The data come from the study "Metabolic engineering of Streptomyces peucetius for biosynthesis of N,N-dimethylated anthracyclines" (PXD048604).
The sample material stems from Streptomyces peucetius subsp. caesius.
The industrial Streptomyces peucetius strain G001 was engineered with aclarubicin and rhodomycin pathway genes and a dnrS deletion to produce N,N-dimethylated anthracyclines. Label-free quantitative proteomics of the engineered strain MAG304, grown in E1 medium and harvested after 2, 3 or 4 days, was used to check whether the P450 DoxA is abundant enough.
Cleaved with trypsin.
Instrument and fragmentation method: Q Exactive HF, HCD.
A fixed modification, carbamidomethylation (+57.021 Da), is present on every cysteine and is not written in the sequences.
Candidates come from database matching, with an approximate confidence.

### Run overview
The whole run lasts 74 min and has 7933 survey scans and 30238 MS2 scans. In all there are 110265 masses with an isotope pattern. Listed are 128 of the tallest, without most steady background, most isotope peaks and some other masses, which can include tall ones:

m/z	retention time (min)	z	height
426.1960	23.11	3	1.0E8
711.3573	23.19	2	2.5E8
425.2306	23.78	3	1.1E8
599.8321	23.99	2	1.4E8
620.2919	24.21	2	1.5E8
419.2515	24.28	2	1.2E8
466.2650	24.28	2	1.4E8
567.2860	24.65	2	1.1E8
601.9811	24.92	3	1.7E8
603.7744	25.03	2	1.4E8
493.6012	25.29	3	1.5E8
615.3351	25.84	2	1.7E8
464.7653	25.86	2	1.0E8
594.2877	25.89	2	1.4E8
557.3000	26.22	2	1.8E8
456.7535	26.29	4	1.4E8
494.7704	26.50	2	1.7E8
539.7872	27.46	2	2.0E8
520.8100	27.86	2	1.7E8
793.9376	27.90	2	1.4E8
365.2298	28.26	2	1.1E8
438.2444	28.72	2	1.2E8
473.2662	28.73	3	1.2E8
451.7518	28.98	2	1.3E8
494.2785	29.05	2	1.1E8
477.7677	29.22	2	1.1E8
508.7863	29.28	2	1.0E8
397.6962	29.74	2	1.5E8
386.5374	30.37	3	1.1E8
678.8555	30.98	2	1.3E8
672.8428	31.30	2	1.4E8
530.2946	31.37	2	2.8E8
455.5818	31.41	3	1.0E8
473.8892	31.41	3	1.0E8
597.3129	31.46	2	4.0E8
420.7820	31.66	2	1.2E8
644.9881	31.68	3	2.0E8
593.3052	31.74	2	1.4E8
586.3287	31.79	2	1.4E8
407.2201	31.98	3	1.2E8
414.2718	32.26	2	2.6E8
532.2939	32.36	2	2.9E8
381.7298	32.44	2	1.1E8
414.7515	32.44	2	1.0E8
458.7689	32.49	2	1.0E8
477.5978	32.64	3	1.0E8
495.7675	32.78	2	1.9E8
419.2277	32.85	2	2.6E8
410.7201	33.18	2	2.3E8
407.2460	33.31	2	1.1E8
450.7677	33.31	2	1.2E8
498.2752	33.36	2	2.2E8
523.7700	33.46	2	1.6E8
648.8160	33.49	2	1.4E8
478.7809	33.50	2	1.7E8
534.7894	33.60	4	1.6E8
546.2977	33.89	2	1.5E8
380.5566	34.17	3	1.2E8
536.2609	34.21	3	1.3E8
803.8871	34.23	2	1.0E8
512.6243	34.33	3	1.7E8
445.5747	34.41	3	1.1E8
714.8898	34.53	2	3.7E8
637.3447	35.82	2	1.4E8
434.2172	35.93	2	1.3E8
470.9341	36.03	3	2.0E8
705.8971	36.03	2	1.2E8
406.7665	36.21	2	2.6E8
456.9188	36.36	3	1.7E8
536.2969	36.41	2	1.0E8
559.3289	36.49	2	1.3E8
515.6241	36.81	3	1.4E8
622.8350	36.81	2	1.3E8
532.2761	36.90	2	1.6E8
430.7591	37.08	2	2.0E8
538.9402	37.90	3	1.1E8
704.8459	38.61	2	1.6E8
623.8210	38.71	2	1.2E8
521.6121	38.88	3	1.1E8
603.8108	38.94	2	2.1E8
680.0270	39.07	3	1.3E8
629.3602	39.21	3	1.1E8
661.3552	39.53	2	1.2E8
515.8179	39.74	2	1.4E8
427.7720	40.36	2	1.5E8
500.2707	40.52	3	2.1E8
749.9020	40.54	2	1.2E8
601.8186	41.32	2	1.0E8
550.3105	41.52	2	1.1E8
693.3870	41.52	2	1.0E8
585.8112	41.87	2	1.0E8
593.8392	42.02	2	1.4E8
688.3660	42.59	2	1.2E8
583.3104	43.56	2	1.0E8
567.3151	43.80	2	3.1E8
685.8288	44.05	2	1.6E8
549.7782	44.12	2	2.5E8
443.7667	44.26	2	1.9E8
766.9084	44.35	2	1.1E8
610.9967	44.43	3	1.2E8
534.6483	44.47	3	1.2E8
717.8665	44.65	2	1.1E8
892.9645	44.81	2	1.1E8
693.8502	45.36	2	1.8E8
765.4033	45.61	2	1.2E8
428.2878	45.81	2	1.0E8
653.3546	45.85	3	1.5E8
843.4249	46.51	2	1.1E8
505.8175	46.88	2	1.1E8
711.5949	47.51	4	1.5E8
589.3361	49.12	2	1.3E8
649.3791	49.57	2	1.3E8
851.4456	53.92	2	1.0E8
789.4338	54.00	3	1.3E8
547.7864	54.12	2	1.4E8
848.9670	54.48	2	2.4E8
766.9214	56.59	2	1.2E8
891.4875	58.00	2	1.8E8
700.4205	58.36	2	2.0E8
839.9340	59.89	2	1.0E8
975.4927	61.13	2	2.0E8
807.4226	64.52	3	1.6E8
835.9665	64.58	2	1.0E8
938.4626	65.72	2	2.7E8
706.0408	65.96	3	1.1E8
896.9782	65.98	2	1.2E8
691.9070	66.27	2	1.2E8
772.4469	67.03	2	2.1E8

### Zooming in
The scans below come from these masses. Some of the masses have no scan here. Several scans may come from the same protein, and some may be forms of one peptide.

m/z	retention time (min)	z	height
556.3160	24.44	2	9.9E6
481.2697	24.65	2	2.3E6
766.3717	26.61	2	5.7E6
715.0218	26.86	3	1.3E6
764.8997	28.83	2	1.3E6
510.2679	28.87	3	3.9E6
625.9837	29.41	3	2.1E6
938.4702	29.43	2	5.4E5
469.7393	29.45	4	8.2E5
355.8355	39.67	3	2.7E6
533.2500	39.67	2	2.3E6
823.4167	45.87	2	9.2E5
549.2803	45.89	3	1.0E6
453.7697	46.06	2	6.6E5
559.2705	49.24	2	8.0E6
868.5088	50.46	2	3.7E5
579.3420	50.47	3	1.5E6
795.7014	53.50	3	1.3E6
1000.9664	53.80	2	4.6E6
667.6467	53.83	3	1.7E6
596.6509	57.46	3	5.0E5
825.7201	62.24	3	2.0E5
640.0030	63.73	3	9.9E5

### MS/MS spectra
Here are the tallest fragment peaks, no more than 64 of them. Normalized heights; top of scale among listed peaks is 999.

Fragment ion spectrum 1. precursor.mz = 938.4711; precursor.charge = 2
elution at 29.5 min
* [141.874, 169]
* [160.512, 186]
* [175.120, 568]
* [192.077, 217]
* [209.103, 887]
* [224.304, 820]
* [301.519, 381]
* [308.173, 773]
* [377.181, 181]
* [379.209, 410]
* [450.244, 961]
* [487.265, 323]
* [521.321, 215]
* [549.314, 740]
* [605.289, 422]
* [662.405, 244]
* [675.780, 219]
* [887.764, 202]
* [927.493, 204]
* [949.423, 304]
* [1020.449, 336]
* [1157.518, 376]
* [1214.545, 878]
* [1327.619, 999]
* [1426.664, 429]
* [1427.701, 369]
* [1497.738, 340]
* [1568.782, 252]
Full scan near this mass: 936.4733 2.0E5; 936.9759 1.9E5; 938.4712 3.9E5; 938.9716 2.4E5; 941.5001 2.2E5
Candidate sequences:
* AHVAAVLGHASAADVESDR, probability 99%
Labelled peaks:
y13: 1327.62
b5: 450.24
b2: 209.10
y12: 1214.55
b3: 308.17
b6: 549.31
y1: 175.12
y14: 1426.66
y5: 605.29
b4: 379.21
y11: 1157.52
y15: 1497.74
y10: 1020.45
y9: 949.42
y16: 1568.78
b7: 662.41
a6: 521.32
y3: 377.18

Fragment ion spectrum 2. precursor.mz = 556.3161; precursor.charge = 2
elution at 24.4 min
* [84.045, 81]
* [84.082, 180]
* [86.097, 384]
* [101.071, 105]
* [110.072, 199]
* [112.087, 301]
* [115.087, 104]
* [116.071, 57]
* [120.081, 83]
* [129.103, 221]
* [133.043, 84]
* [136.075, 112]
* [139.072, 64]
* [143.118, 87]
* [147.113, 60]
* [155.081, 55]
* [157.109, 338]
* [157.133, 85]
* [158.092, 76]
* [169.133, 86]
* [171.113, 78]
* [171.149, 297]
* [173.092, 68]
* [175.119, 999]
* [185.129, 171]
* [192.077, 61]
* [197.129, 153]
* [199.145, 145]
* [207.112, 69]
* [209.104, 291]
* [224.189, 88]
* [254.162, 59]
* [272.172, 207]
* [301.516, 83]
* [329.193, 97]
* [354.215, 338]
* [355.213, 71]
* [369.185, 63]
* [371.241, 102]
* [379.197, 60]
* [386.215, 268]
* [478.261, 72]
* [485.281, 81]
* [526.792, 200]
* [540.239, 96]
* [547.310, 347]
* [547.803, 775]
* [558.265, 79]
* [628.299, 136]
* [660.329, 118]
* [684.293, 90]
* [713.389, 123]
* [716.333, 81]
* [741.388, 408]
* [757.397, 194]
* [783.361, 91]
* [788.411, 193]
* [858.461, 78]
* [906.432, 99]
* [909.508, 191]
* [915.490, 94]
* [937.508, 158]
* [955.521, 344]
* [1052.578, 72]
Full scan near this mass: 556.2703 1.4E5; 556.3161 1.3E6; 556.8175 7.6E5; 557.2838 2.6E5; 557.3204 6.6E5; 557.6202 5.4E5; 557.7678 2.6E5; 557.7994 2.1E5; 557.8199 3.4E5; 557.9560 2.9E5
Candidate sequences:
* RPTSDALPVR, probability 99%
Labelled peaks:
y1: 175.12
precursor-NH3++: 547.80
b7: 741.39
imm L/I: 86.10
precursor-H2O++: 547.31
y9: 955.52
y1-H2O: 157.11
y3-NH3: 354.22
imm R-NH3: 112.09
a9: 909.51
internal-AL: 185.13
b9: 937.51
internal-PV: 197.13
b6: 628.30
a7: 713.39
y3: 371.24
b5-NH3: 540.24
internal-PV-CO: 169.13
internal-AL-CO: 157.13
y8: 858.46
y1-NH3: 158.09
y9++: 478.26
b3: 355.21
b2: 254.16

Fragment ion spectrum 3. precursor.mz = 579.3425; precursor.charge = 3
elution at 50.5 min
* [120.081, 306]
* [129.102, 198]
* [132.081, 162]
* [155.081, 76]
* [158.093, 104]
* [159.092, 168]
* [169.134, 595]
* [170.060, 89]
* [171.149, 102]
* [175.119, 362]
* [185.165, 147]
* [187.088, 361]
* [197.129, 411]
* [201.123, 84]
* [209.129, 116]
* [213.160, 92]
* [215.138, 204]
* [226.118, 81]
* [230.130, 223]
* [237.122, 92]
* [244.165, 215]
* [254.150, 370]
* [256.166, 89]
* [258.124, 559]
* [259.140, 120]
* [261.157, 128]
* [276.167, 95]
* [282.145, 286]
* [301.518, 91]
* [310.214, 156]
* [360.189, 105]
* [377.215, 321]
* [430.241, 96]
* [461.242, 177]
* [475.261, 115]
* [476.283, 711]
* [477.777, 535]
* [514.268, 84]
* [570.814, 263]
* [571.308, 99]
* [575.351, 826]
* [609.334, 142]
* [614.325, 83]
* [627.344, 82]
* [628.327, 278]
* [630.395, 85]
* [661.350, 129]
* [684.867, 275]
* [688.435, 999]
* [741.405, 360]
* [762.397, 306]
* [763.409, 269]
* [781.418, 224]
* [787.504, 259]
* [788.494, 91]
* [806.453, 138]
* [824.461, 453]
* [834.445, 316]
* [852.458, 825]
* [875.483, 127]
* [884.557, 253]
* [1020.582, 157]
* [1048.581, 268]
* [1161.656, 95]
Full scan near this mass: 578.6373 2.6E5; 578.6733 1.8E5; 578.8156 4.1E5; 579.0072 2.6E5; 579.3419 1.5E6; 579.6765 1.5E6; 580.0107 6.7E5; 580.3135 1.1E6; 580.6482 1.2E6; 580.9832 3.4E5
Candidate sequences:
* ELDRLPGAPVLVVTTR, probability 99%
Labelled peaks:
y6: 688.44
y5: 575.35
b8: 852.46
y4: 476.28
internal-PV-CO: 169.13
a8: 824.46
internal-PV: 197.13
y1: 175.12
y3: 377.22
b8-H2O: 834.45
b7-H2O: 763.41
b10: 1048.58
y7: 787.50
y8: 884.56
b7: 781.42
y4-NH3++: 230.13
a2: 215.14
a10: 1020.58
internal-PVL: 310.21
internal-VL-CO: 185.17
b5-H2O: 609.33
y2-NH3: 259.14
b9++: 475.26
y3-NH3: 360.19
y1-NH3: 158.09
b11: 1161.66
y2: 276.17
internal-VL: 213.16
internal-VT: 201.12
b5: 627.34
internal-PGA: 226.12
internal-PG: 155.08

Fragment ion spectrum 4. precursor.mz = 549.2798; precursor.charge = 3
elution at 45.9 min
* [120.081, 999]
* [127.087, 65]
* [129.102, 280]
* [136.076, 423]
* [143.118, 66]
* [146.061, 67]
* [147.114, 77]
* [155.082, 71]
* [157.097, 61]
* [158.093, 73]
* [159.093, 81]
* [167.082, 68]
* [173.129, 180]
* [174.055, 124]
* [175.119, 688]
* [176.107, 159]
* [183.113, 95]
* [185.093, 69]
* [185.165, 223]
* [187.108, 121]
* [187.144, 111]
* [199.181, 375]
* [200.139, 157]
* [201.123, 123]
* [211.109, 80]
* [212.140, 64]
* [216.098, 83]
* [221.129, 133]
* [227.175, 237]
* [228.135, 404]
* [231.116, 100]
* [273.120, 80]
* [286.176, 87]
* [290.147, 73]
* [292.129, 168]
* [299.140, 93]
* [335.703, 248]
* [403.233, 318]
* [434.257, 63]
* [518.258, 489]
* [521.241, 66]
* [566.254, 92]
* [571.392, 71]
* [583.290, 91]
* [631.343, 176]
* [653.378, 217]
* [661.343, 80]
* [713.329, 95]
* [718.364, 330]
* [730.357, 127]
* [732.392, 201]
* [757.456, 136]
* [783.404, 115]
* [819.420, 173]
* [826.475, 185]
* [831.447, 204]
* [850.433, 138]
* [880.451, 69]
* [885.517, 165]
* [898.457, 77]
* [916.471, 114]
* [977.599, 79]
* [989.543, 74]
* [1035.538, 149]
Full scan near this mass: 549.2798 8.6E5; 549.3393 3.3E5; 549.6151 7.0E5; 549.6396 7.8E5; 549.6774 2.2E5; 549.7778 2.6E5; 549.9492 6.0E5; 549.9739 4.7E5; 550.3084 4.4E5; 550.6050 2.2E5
Candidate sequences:
* KYYQFPSTLDIDR, probability 99%
Labelled peaks:
imm F: 120.08
y1: 175.12
y4: 518.26
imm Y: 136.08
y3: 403.23
y6: 732.39
y5: 631.34
y7: 819.42
internal-YQ: 292.13
b5: 730.36
y8: 916.47
b5-NH3: 713.33
b4: 583.29
y2-NH3: 273.12
y8-H2O: 898.46
y1-NH3: 158.09
y2: 290.15
internal-PS: 185.09
internal-PS-H2O: 167.08
internal-PS-CO: 157.10

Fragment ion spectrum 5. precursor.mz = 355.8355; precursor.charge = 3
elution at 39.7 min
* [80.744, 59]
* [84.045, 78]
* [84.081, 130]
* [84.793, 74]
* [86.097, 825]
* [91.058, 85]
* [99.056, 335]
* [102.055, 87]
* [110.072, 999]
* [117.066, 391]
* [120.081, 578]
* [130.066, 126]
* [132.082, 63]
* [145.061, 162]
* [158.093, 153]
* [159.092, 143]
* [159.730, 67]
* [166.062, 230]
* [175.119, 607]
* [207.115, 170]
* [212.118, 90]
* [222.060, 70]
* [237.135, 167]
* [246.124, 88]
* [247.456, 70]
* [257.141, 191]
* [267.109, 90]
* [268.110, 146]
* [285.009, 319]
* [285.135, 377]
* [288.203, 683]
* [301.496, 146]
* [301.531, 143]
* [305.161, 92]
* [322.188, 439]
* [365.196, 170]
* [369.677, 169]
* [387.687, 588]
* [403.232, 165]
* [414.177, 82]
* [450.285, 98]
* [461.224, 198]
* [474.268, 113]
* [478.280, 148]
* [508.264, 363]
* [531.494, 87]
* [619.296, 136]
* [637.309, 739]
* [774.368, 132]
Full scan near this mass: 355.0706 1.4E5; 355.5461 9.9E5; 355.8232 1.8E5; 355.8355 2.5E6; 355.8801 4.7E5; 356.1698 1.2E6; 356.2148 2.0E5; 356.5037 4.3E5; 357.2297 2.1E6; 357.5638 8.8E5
Candidate sequences:
* GSFHEWFR, probability 99%
Labelled peaks:
imm H: 110.07
y4: 637.31
y1: 175.12
y5++: 387.69
imm F: 120.08
y2: 322.19
a2: 117.07
internal-FH: 285.14
y3: 508.26
y6++: 461.22
internal-FH-CO: 257.14
b2: 145.06
y1-NH3: 158.09
imm W: 159.09
y4-H2O: 619.30
y5: 774.37
y2-NH3: 305.16
internal-HE: 267.11
y3-NH3++: 246.12
imm E: 102.06
internal-FHE: 414.18
imm E-H2O: 84.05
Likely interfering peptide: VHAGILADLR, charge 3, m/z 355.55; its peaks: b2 237.14, y2 288.20, b4 365.20, y3 403.23, y4 474.27, b5 478.28

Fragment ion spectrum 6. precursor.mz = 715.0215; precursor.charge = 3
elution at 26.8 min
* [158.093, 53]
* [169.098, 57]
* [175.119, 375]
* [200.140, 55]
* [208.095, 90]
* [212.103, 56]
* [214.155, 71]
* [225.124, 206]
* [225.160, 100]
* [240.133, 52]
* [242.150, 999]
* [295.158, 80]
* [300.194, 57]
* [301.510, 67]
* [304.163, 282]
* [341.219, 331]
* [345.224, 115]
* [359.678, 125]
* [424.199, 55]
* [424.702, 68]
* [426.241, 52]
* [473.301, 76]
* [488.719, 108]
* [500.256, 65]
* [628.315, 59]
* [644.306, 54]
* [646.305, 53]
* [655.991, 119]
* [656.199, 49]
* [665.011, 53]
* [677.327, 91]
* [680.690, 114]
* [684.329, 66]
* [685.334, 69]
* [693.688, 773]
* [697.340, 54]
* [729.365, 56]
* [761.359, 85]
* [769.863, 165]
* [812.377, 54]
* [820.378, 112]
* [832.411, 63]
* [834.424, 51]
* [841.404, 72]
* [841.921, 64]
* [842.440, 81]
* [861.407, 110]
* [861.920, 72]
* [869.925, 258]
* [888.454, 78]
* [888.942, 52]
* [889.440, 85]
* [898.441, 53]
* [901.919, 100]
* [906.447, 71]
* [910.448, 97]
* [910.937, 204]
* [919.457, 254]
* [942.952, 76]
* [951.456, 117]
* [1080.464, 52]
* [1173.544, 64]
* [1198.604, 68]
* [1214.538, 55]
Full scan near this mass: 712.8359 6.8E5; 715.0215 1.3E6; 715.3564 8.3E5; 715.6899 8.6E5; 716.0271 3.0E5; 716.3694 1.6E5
Candidate sequences: no reliable match

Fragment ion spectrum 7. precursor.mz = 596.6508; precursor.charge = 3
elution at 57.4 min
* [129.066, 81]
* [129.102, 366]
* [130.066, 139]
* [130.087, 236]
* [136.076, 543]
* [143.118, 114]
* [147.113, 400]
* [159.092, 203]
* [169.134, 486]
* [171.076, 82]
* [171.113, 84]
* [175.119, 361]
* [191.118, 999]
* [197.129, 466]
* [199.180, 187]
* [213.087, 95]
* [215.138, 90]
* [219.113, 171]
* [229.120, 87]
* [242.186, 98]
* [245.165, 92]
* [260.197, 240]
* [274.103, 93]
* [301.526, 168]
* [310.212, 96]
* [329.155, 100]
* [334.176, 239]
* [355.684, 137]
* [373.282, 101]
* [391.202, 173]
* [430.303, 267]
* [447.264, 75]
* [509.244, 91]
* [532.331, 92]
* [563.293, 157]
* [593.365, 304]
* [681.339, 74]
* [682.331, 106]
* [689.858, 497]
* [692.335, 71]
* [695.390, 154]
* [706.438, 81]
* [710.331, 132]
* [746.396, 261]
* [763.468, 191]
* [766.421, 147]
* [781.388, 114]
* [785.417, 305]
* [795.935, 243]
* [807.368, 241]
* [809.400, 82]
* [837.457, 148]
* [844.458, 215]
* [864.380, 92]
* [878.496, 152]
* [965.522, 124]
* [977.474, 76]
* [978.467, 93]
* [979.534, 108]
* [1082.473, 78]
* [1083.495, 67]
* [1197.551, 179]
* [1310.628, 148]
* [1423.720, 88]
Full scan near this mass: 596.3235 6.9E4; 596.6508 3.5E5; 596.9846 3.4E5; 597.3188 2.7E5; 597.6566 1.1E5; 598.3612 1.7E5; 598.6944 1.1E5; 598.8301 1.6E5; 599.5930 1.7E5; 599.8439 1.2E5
Candidate sequences:
* AFGDRYVTDGLYGLIK, probability 99%
Labelled peaks:
a2: 191.12
imm Y: 136.08
y1: 147.11
y1-H2O: 129.10
y14++: 785.42
y5: 593.37
y4: 430.30
y2: 260.20
internal-GLY: 334.18
y1-NH3: 130.09
y7: 763.47
b2: 219.11
y8: 878.50
b6: 710.33
y9: 979.53
a6: 682.33
y3: 373.28
internal-GDR: 329.16
y2-H2O: 242.19
internal-TDG: 274.10
b7: 809.40
y6: 706.44
b10: 1082.47

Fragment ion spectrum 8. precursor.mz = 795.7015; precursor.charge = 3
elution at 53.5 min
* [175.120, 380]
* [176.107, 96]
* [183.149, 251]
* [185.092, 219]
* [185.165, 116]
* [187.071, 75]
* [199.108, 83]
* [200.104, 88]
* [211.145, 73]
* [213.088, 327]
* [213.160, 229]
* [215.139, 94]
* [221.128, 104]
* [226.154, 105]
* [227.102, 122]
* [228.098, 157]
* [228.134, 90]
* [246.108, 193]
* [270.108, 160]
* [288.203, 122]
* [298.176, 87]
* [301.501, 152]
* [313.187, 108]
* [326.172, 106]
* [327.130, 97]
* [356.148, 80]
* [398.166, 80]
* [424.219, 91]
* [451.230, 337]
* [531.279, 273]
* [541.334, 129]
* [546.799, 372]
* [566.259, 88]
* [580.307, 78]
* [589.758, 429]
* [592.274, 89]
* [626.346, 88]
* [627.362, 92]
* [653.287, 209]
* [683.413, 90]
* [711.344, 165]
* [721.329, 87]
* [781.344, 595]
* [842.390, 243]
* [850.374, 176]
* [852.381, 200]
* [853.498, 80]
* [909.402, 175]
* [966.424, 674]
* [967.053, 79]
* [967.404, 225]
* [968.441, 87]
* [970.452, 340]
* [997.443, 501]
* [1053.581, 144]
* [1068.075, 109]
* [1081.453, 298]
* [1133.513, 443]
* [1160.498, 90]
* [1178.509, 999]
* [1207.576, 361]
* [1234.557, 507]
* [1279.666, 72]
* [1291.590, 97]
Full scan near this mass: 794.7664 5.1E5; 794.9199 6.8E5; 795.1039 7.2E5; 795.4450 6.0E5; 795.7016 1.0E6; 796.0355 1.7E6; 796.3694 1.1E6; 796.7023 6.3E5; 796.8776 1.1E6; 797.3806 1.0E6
Candidate sequences:
* KMGAFGEEFPLPDGGAGASDFER, probability 99%
Labelled peaks:
y12: 1178.51
y10: 966.42
y7: 781.34
b9: 997.44
y12++: 589.76
y1: 175.12
b11: 1207.58
y3: 451.23
internal-PD: 213.09
y11: 1081.45
internal-PL-CO: 183.15
internal-PD-CO: 185.09
y5: 653.29
y8: 852.38
b8: 850.37
y9: 909.40
internal-PDG: 270.11
internal-LPD: 326.17
y13: 1291.59
internal-PDGG: 327.13
y12-H2O: 1160.50
internal-AGA: 200.10
y4: 566.26
b7: 721.33
internal-PDGGA: 398.17
internal-GE: 187.07
internal-PL: 211.15

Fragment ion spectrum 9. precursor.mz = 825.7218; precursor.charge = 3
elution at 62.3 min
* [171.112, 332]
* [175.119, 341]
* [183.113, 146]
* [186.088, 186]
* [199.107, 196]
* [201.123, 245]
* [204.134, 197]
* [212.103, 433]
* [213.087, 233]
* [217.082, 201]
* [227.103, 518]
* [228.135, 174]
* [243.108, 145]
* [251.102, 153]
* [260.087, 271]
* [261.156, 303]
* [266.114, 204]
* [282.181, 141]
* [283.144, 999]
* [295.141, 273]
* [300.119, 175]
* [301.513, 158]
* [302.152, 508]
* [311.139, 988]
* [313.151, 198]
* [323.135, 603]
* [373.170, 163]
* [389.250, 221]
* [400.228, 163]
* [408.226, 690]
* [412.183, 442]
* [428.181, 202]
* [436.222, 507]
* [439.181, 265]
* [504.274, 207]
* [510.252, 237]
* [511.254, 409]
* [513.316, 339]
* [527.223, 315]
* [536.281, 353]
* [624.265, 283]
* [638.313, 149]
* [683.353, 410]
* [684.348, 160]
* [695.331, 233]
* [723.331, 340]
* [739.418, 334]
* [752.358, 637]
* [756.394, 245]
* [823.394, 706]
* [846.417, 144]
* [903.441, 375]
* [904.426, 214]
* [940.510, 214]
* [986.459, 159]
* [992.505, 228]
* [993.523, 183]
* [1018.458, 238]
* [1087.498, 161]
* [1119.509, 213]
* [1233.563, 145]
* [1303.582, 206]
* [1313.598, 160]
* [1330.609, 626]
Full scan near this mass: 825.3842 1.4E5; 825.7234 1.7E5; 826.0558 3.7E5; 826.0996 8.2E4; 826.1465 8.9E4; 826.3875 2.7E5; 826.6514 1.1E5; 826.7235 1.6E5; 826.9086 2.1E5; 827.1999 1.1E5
Candidate sequences:
* VAMMIN(+0.98)GPWAVTDTYAGGQFTDK with an M+1 precursor, probability 90%
Labelled peaks:
y8: 823.39
y7: 752.36
b3: 302.15
y4 iso1: 511.25
b2: 171.11
y4: 510.25
y6: 695.33
y12: 1303.58
y10: 1087.50
y9: 986.46
y5: 638.31

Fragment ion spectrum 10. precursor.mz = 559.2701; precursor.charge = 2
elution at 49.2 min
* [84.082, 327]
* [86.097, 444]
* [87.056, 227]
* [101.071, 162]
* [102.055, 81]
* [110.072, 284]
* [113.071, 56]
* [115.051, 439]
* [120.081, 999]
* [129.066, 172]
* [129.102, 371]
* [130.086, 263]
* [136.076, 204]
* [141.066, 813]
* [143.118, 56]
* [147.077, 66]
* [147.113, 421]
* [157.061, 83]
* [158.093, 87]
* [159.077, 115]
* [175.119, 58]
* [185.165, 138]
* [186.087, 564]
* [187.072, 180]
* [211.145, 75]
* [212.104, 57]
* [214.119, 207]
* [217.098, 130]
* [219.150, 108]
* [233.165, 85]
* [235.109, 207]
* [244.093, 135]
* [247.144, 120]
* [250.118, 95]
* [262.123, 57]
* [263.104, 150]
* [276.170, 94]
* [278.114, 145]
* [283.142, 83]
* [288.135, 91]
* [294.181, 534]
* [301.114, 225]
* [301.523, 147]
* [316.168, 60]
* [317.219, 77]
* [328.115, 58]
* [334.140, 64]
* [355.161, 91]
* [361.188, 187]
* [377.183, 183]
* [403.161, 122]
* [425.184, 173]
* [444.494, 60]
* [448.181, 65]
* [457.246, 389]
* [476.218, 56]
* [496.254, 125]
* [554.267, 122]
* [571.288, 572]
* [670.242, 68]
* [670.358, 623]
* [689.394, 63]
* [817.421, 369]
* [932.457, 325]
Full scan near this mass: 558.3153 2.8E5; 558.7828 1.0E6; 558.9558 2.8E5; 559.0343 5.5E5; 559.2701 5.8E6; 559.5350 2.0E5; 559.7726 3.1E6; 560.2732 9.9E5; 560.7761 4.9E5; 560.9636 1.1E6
Candidate sequences:
* GGADFVNYFK, probability 99%
Labelled peaks:
imm F: 120.08
y5: 670.36
y4: 571.29
b3: 186.09
y2: 294.18
b2: 115.05
y1: 147.11
y3: 457.25
y1-H2O: 129.10
y6: 817.42
imm K-NH3: 84.08
y7: 932.46
y1-NH3: 130.09
a2: 87.06
b4: 301.11
internal-VN: 214.12
internal-DF-CO: 235.11
imm Y: 136.08
internal-FVN: 361.19
internal-VNY: 377.18
internal-AD: 187.07
internal-NYF: 425.18
internal-GA: 129.07
internal-GA-CO: 101.07
internal-DF: 263.10
internal-NY: 278.11
internal-GAD: 244.09
y4-NH3: 554.27
internal-FV: 247.14
internal-AD-CO: 159.08
internal-FV-CO: 219.15
internal-NY-CO: 250.12
y2-H2O: 276.17
a3: 158.09
b5: 448.18
internal-ADF: 334.14
internal-DFVN: 476.22

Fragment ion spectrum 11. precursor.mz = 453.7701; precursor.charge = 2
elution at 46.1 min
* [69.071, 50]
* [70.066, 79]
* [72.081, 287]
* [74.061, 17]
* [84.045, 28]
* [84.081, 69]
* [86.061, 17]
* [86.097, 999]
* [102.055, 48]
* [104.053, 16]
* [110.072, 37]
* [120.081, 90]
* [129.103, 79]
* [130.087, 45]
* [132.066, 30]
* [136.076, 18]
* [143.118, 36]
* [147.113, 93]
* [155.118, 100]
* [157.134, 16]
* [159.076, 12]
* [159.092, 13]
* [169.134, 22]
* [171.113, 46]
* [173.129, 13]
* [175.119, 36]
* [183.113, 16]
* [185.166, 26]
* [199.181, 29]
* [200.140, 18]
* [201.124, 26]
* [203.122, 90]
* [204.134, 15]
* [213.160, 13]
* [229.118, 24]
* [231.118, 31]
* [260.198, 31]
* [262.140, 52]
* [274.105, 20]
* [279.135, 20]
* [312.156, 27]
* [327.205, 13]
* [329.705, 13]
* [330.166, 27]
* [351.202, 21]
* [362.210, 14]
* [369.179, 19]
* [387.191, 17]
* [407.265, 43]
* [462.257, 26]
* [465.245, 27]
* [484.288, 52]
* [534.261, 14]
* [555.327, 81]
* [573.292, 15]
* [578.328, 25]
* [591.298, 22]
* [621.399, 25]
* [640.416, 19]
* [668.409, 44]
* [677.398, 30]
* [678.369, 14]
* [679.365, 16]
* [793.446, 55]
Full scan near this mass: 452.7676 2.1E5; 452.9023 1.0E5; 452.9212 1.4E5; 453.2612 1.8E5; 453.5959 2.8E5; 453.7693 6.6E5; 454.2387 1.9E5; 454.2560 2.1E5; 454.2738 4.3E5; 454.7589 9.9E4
Candidate sequences:
* IGDTLFLK, probability 99%
Labelled peaks:
imm L/I: 86.10
y1: 147.11
imm F: 120.08
y1-H2O: 129.10
imm K-NH3: 84.08
y7: 793.45
b2: 171.11
y1-NH3: 130.09
y3: 407.27
a2: 143.12
y2: 260.20
internal-DTL-H2O: 312.16
internal-DTL: 330.17
y5: 621.40
internal-GDT: 274.11
b4-H2O: 369.18
b4: 387.19
imm T: 74.06
internal-TLF: 362.21
Likely interfering peptide: VMVLNFGK, charge 2, m/z 454.26; its peaks: y2 204.13, b2 231.12, y3 351.20, y4 465.25, y5 578.33, y6 677.40

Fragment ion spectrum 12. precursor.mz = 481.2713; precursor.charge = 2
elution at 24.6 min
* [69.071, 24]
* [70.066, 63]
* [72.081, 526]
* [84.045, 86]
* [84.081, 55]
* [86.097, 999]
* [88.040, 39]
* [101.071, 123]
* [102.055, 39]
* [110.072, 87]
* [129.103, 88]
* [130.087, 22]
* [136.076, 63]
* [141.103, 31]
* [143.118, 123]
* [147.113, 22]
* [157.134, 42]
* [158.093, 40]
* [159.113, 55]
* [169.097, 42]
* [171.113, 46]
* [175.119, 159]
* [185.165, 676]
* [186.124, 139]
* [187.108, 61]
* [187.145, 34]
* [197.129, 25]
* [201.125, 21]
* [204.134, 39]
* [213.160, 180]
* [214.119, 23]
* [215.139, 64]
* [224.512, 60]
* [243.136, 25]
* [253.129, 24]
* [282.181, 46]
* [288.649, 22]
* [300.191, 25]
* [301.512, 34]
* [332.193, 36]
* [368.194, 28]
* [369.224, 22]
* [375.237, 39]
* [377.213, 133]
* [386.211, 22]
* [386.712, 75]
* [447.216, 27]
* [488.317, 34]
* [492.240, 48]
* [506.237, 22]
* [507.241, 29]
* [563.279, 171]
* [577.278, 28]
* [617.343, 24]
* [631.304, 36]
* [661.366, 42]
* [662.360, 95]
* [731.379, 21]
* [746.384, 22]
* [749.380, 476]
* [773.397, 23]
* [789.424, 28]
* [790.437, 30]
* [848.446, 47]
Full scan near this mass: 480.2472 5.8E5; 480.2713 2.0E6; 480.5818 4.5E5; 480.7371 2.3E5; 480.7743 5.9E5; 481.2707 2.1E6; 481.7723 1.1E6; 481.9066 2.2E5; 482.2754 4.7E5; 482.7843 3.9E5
Candidate sequences:
* IVSVADTTR, probability 99%
Labelled peaks:
imm L/I: 86.10
a2: 185.17
imm V: 72.08
y7: 749.38
b2: 213.16
y5: 563.28
y1: 175.12
y3: 377.21
internal-VA-CO: 143.12
internal-VS: 187.11
internal-VS-CO: 159.11
y4: 492.24
y8: 848.45
b3-H2O: 282.18
internal-VA: 171.11
internal-VS-H2O: 169.10
y1-NH3: 158.09
imm D: 88.04
b3: 300.19

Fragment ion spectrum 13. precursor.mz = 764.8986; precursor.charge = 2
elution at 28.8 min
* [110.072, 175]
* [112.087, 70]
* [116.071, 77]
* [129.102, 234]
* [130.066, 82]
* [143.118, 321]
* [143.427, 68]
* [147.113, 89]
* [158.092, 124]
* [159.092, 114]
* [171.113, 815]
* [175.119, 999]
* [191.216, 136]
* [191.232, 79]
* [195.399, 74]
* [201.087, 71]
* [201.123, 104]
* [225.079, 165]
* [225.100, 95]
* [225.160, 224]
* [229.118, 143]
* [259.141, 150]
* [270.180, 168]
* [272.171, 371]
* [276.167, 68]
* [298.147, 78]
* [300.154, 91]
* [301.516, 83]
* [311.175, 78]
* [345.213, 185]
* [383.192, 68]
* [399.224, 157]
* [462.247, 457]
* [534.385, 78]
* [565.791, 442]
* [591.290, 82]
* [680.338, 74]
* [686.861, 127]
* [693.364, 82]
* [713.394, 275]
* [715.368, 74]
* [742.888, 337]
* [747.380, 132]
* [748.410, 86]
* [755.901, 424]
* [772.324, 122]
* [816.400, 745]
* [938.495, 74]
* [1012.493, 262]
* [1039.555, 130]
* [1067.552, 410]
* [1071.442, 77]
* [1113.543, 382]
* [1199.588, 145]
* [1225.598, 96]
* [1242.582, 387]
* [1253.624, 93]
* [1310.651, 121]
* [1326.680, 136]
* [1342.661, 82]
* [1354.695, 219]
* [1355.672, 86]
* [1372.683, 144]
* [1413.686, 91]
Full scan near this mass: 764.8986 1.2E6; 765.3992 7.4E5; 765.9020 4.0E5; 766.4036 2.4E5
Candidate sequences:
* VAVETGRPQEWTR, probability 99%
Labelled peaks:
y1: 175.12
b2: 171.11
y6: 816.40
y3: 462.25
y9++: 565.79
precursor-H2O++: 755.90
b10: 1067.55
y10-NH3: 1242.58
y9-NH3: 1113.54
a2: 143.12
b7: 713.39
y8-NH3: 1012.49
b3: 270.18
b4: 399.22
y2-NH3: 259.14
internal-VE: 229.12
a10: 1039.56
y1-NH3: 158.09
imm W: 159.09
internal-VE-CO: 201.12
b11: 1253.62
internal-AVE: 300.15
y4: 591.29
y12++: 715.37
b9: 938.50
imm R-NH3: 112.09
y2: 276.17

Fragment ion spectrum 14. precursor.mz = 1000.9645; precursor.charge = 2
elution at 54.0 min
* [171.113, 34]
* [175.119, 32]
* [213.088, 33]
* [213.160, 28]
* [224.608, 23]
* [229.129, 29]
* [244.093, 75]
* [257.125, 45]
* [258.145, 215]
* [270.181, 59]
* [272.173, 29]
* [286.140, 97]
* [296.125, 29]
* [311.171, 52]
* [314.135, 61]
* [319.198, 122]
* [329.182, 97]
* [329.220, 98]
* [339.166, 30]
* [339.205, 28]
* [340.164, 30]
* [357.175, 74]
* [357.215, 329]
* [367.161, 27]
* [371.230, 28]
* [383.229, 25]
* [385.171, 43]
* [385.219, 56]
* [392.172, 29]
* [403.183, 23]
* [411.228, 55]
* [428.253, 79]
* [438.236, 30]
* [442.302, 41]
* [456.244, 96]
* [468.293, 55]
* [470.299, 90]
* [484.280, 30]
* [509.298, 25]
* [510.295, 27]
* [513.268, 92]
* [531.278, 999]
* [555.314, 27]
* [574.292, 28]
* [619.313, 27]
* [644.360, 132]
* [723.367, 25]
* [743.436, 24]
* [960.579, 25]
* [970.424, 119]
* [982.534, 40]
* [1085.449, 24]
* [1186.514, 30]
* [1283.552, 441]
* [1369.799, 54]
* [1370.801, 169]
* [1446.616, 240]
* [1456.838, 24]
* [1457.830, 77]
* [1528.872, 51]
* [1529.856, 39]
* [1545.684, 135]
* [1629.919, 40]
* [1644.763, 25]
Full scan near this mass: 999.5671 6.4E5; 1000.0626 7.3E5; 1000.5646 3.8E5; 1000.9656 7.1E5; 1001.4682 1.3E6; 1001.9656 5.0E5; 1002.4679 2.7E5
Candidate sequences:
* ADGLVVYPTDSCFALGCR, probability 99%
Labelled peaks:
y11: 1283.55
y12: 1446.62
y13: 1545.68
y8: 970.42
a4: 329.18
internal-DGL: 286.14
b5: 456.24
a5: 428.25
b3: 244.09
b4: 357.18
internal-PTD: 314.14
internal-GLV: 270.18
y1: 175.12
b5-H2O: 438.24
b4-H2O: 339.17
y3: 392.17
internal-PTD-H2O: 296.13
b6: 555.31
y14: 1644.76
y6: 723.37
y9: 1085.45

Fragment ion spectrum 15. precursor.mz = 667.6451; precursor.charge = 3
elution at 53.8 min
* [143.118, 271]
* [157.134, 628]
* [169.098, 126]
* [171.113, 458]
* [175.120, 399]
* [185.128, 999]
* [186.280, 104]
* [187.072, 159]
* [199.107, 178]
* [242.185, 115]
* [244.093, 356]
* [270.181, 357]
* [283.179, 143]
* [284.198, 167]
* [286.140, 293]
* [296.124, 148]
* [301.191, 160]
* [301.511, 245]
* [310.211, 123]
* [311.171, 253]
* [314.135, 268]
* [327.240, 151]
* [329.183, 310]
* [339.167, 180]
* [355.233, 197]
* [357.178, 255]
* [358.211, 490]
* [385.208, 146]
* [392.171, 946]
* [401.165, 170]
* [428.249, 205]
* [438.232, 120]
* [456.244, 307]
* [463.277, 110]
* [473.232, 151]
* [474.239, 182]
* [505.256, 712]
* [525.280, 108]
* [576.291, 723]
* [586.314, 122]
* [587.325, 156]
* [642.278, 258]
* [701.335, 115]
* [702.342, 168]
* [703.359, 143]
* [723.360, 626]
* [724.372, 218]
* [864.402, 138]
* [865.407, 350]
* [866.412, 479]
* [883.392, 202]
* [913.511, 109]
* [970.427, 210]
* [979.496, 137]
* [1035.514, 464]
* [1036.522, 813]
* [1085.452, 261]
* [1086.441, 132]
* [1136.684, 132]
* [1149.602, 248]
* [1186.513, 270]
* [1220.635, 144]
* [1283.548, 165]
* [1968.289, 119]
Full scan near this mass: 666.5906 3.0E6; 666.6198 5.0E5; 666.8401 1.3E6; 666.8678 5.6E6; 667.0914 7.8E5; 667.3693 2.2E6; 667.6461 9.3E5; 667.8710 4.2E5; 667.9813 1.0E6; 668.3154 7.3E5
The same neutral mass as scan 14, at another charge and at about the same time. Shared peaks include scan 14's b4, b5, y1, y3, y6, y8, y9 and y11.
Candidate sequences:
* ADGLVVYPTDSCFALGCR, probability 99%
Labelled peaks:
y3: 392.17
y5: 576.29
y4: 505.26
y6: 723.36
y1: 175.12
internal-GLV: 270.18
b3: 244.09
a4: 329.18
b5: 456.24
internal-DGL: 286.14
y10: 1186.51
internal-PTD: 314.14
y9: 1085.45
y11++: 642.28
b4: 357.18
y8: 970.43
a5: 428.25
y7: 883.39
b4-H2O: 339.17
internal-PTDS: 401.17
y11: 1283.55
b2: 187.07
internal-PTD-H2O: 296.12
internal-DGLV: 385.21
b5-H2O: 438.23

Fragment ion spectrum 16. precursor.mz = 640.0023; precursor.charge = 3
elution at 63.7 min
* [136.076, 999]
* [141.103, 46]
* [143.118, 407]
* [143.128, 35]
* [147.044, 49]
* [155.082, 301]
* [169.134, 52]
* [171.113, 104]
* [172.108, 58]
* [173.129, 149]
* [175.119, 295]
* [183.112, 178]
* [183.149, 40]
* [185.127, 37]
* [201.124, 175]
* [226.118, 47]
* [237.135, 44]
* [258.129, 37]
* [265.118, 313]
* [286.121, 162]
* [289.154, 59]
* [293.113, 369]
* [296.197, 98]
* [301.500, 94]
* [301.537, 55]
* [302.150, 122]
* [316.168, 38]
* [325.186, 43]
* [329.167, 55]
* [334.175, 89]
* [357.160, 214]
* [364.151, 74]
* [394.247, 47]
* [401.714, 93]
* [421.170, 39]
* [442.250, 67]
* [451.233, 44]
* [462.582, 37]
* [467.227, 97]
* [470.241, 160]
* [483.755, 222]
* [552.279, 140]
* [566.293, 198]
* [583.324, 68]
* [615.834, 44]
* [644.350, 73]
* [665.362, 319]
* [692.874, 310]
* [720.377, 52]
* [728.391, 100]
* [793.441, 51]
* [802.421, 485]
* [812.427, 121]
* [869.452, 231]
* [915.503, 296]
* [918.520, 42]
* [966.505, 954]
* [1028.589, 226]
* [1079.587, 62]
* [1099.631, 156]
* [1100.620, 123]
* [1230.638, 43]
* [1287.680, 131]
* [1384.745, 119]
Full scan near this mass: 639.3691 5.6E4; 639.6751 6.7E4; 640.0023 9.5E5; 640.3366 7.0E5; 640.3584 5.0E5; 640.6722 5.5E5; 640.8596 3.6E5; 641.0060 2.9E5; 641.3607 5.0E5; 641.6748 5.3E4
Candidate sequences:
* GIYEAPGMALLHVVYER, probability 99%
Labelled peaks:
imm Y: 136.08
y6: 802.42
a2: 143.12
internal-YE: 293.11
y5: 665.36
internal-YE-CO: 265.12
y12++: 692.87
internal-PG: 155.08
y7: 915.50
y1: 175.12
y8: 1028.59
internal-APGM: 357.16
y4: 566.29
internal-PGM: 286.12
internal-PGMAL: 470.24
y9: 1099.63
y11: 1287.68
y12: 1384.75
b2: 171.11
y13++: 728.39
y3: 467.23
y6++: 401.71
b3: 334.18
internal-YEA: 364.15
y11++: 644.35
internal-PGMALL: 583.32
internal-APG: 226.12
internal-HV: 237.14
y10++: 615.83
b3-H2O: 316.17
internal-AL: 185.13
Likely interfering peptide: VTIPGFLTFER, charge 2, m/z 640.36; its peaks: b2 201.12, y3 451.23, y4 552.28, y6 812.43, y7 869.45, y8 966.51, y9 1079.59

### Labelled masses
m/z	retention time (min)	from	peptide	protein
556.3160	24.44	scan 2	RPTSDALPVR	-
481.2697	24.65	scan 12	IVSVADTTR	TIR-like protein FxsC (A0ABY6I3B6)
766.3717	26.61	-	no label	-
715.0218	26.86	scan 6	no label	-
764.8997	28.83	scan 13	VAVETGRPQEWTR	-
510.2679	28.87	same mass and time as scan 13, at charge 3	VAVETGRPQEWTR	-
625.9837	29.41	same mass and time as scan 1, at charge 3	AHVAAVLGHASAADVESDR	-
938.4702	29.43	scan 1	AHVAAVLGHASAADVESDR	-
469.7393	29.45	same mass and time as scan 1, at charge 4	AHVAAVLGHASAADVESDR	-
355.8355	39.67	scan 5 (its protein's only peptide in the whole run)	GSFHEWFR	rfbC (rests on one peptide)
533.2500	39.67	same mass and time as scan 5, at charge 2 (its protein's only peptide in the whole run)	GSFHEWFR	rfbC (rests on one peptide)
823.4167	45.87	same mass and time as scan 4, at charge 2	KYYQFPSTLDIDR	-
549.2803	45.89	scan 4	KYYQFPSTLDIDR	-
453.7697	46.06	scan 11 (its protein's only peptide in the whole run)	IGDTLFLK	Lipoprotein (A0ABY6IE79) (rests on one peptide)
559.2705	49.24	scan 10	GGADFVNYFK	-
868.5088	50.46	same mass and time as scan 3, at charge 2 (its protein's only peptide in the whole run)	ELDRLPGAPVLVVTTR	GntR family transcriptional regulator (A0ABY6IKS7) (rests on one peptide)
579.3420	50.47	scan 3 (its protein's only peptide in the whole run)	ELDRLPGAPVLVVTTR	GntR family transcriptional regulator (A0ABY6IKS7) (rests on one peptide)
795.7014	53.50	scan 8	KMGAFGEEFPLPDGGAGASDFER	-
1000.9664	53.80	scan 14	ADGLVVYPTDSCFALGCR	-
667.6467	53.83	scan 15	ADGLVVYPTDSCFALGCR	-
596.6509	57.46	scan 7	AFGDRYVTDGLYGLIK	TIR-like protein FxsC (A0ABY6I3B6)
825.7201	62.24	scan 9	VAMMIN(+0.98)GPWAVTDTYAGGQFTDK with an M+1 precursor	-
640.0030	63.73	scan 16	GIYEAPGMALLHVVYER	-

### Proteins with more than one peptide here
- Scans 7 and 12: 2 peptides of TIR-like protein FxsC (OGH68_07455, A0ABY6I3B6). These scans cover residues 151-166 and 185-193 of its 445 residues.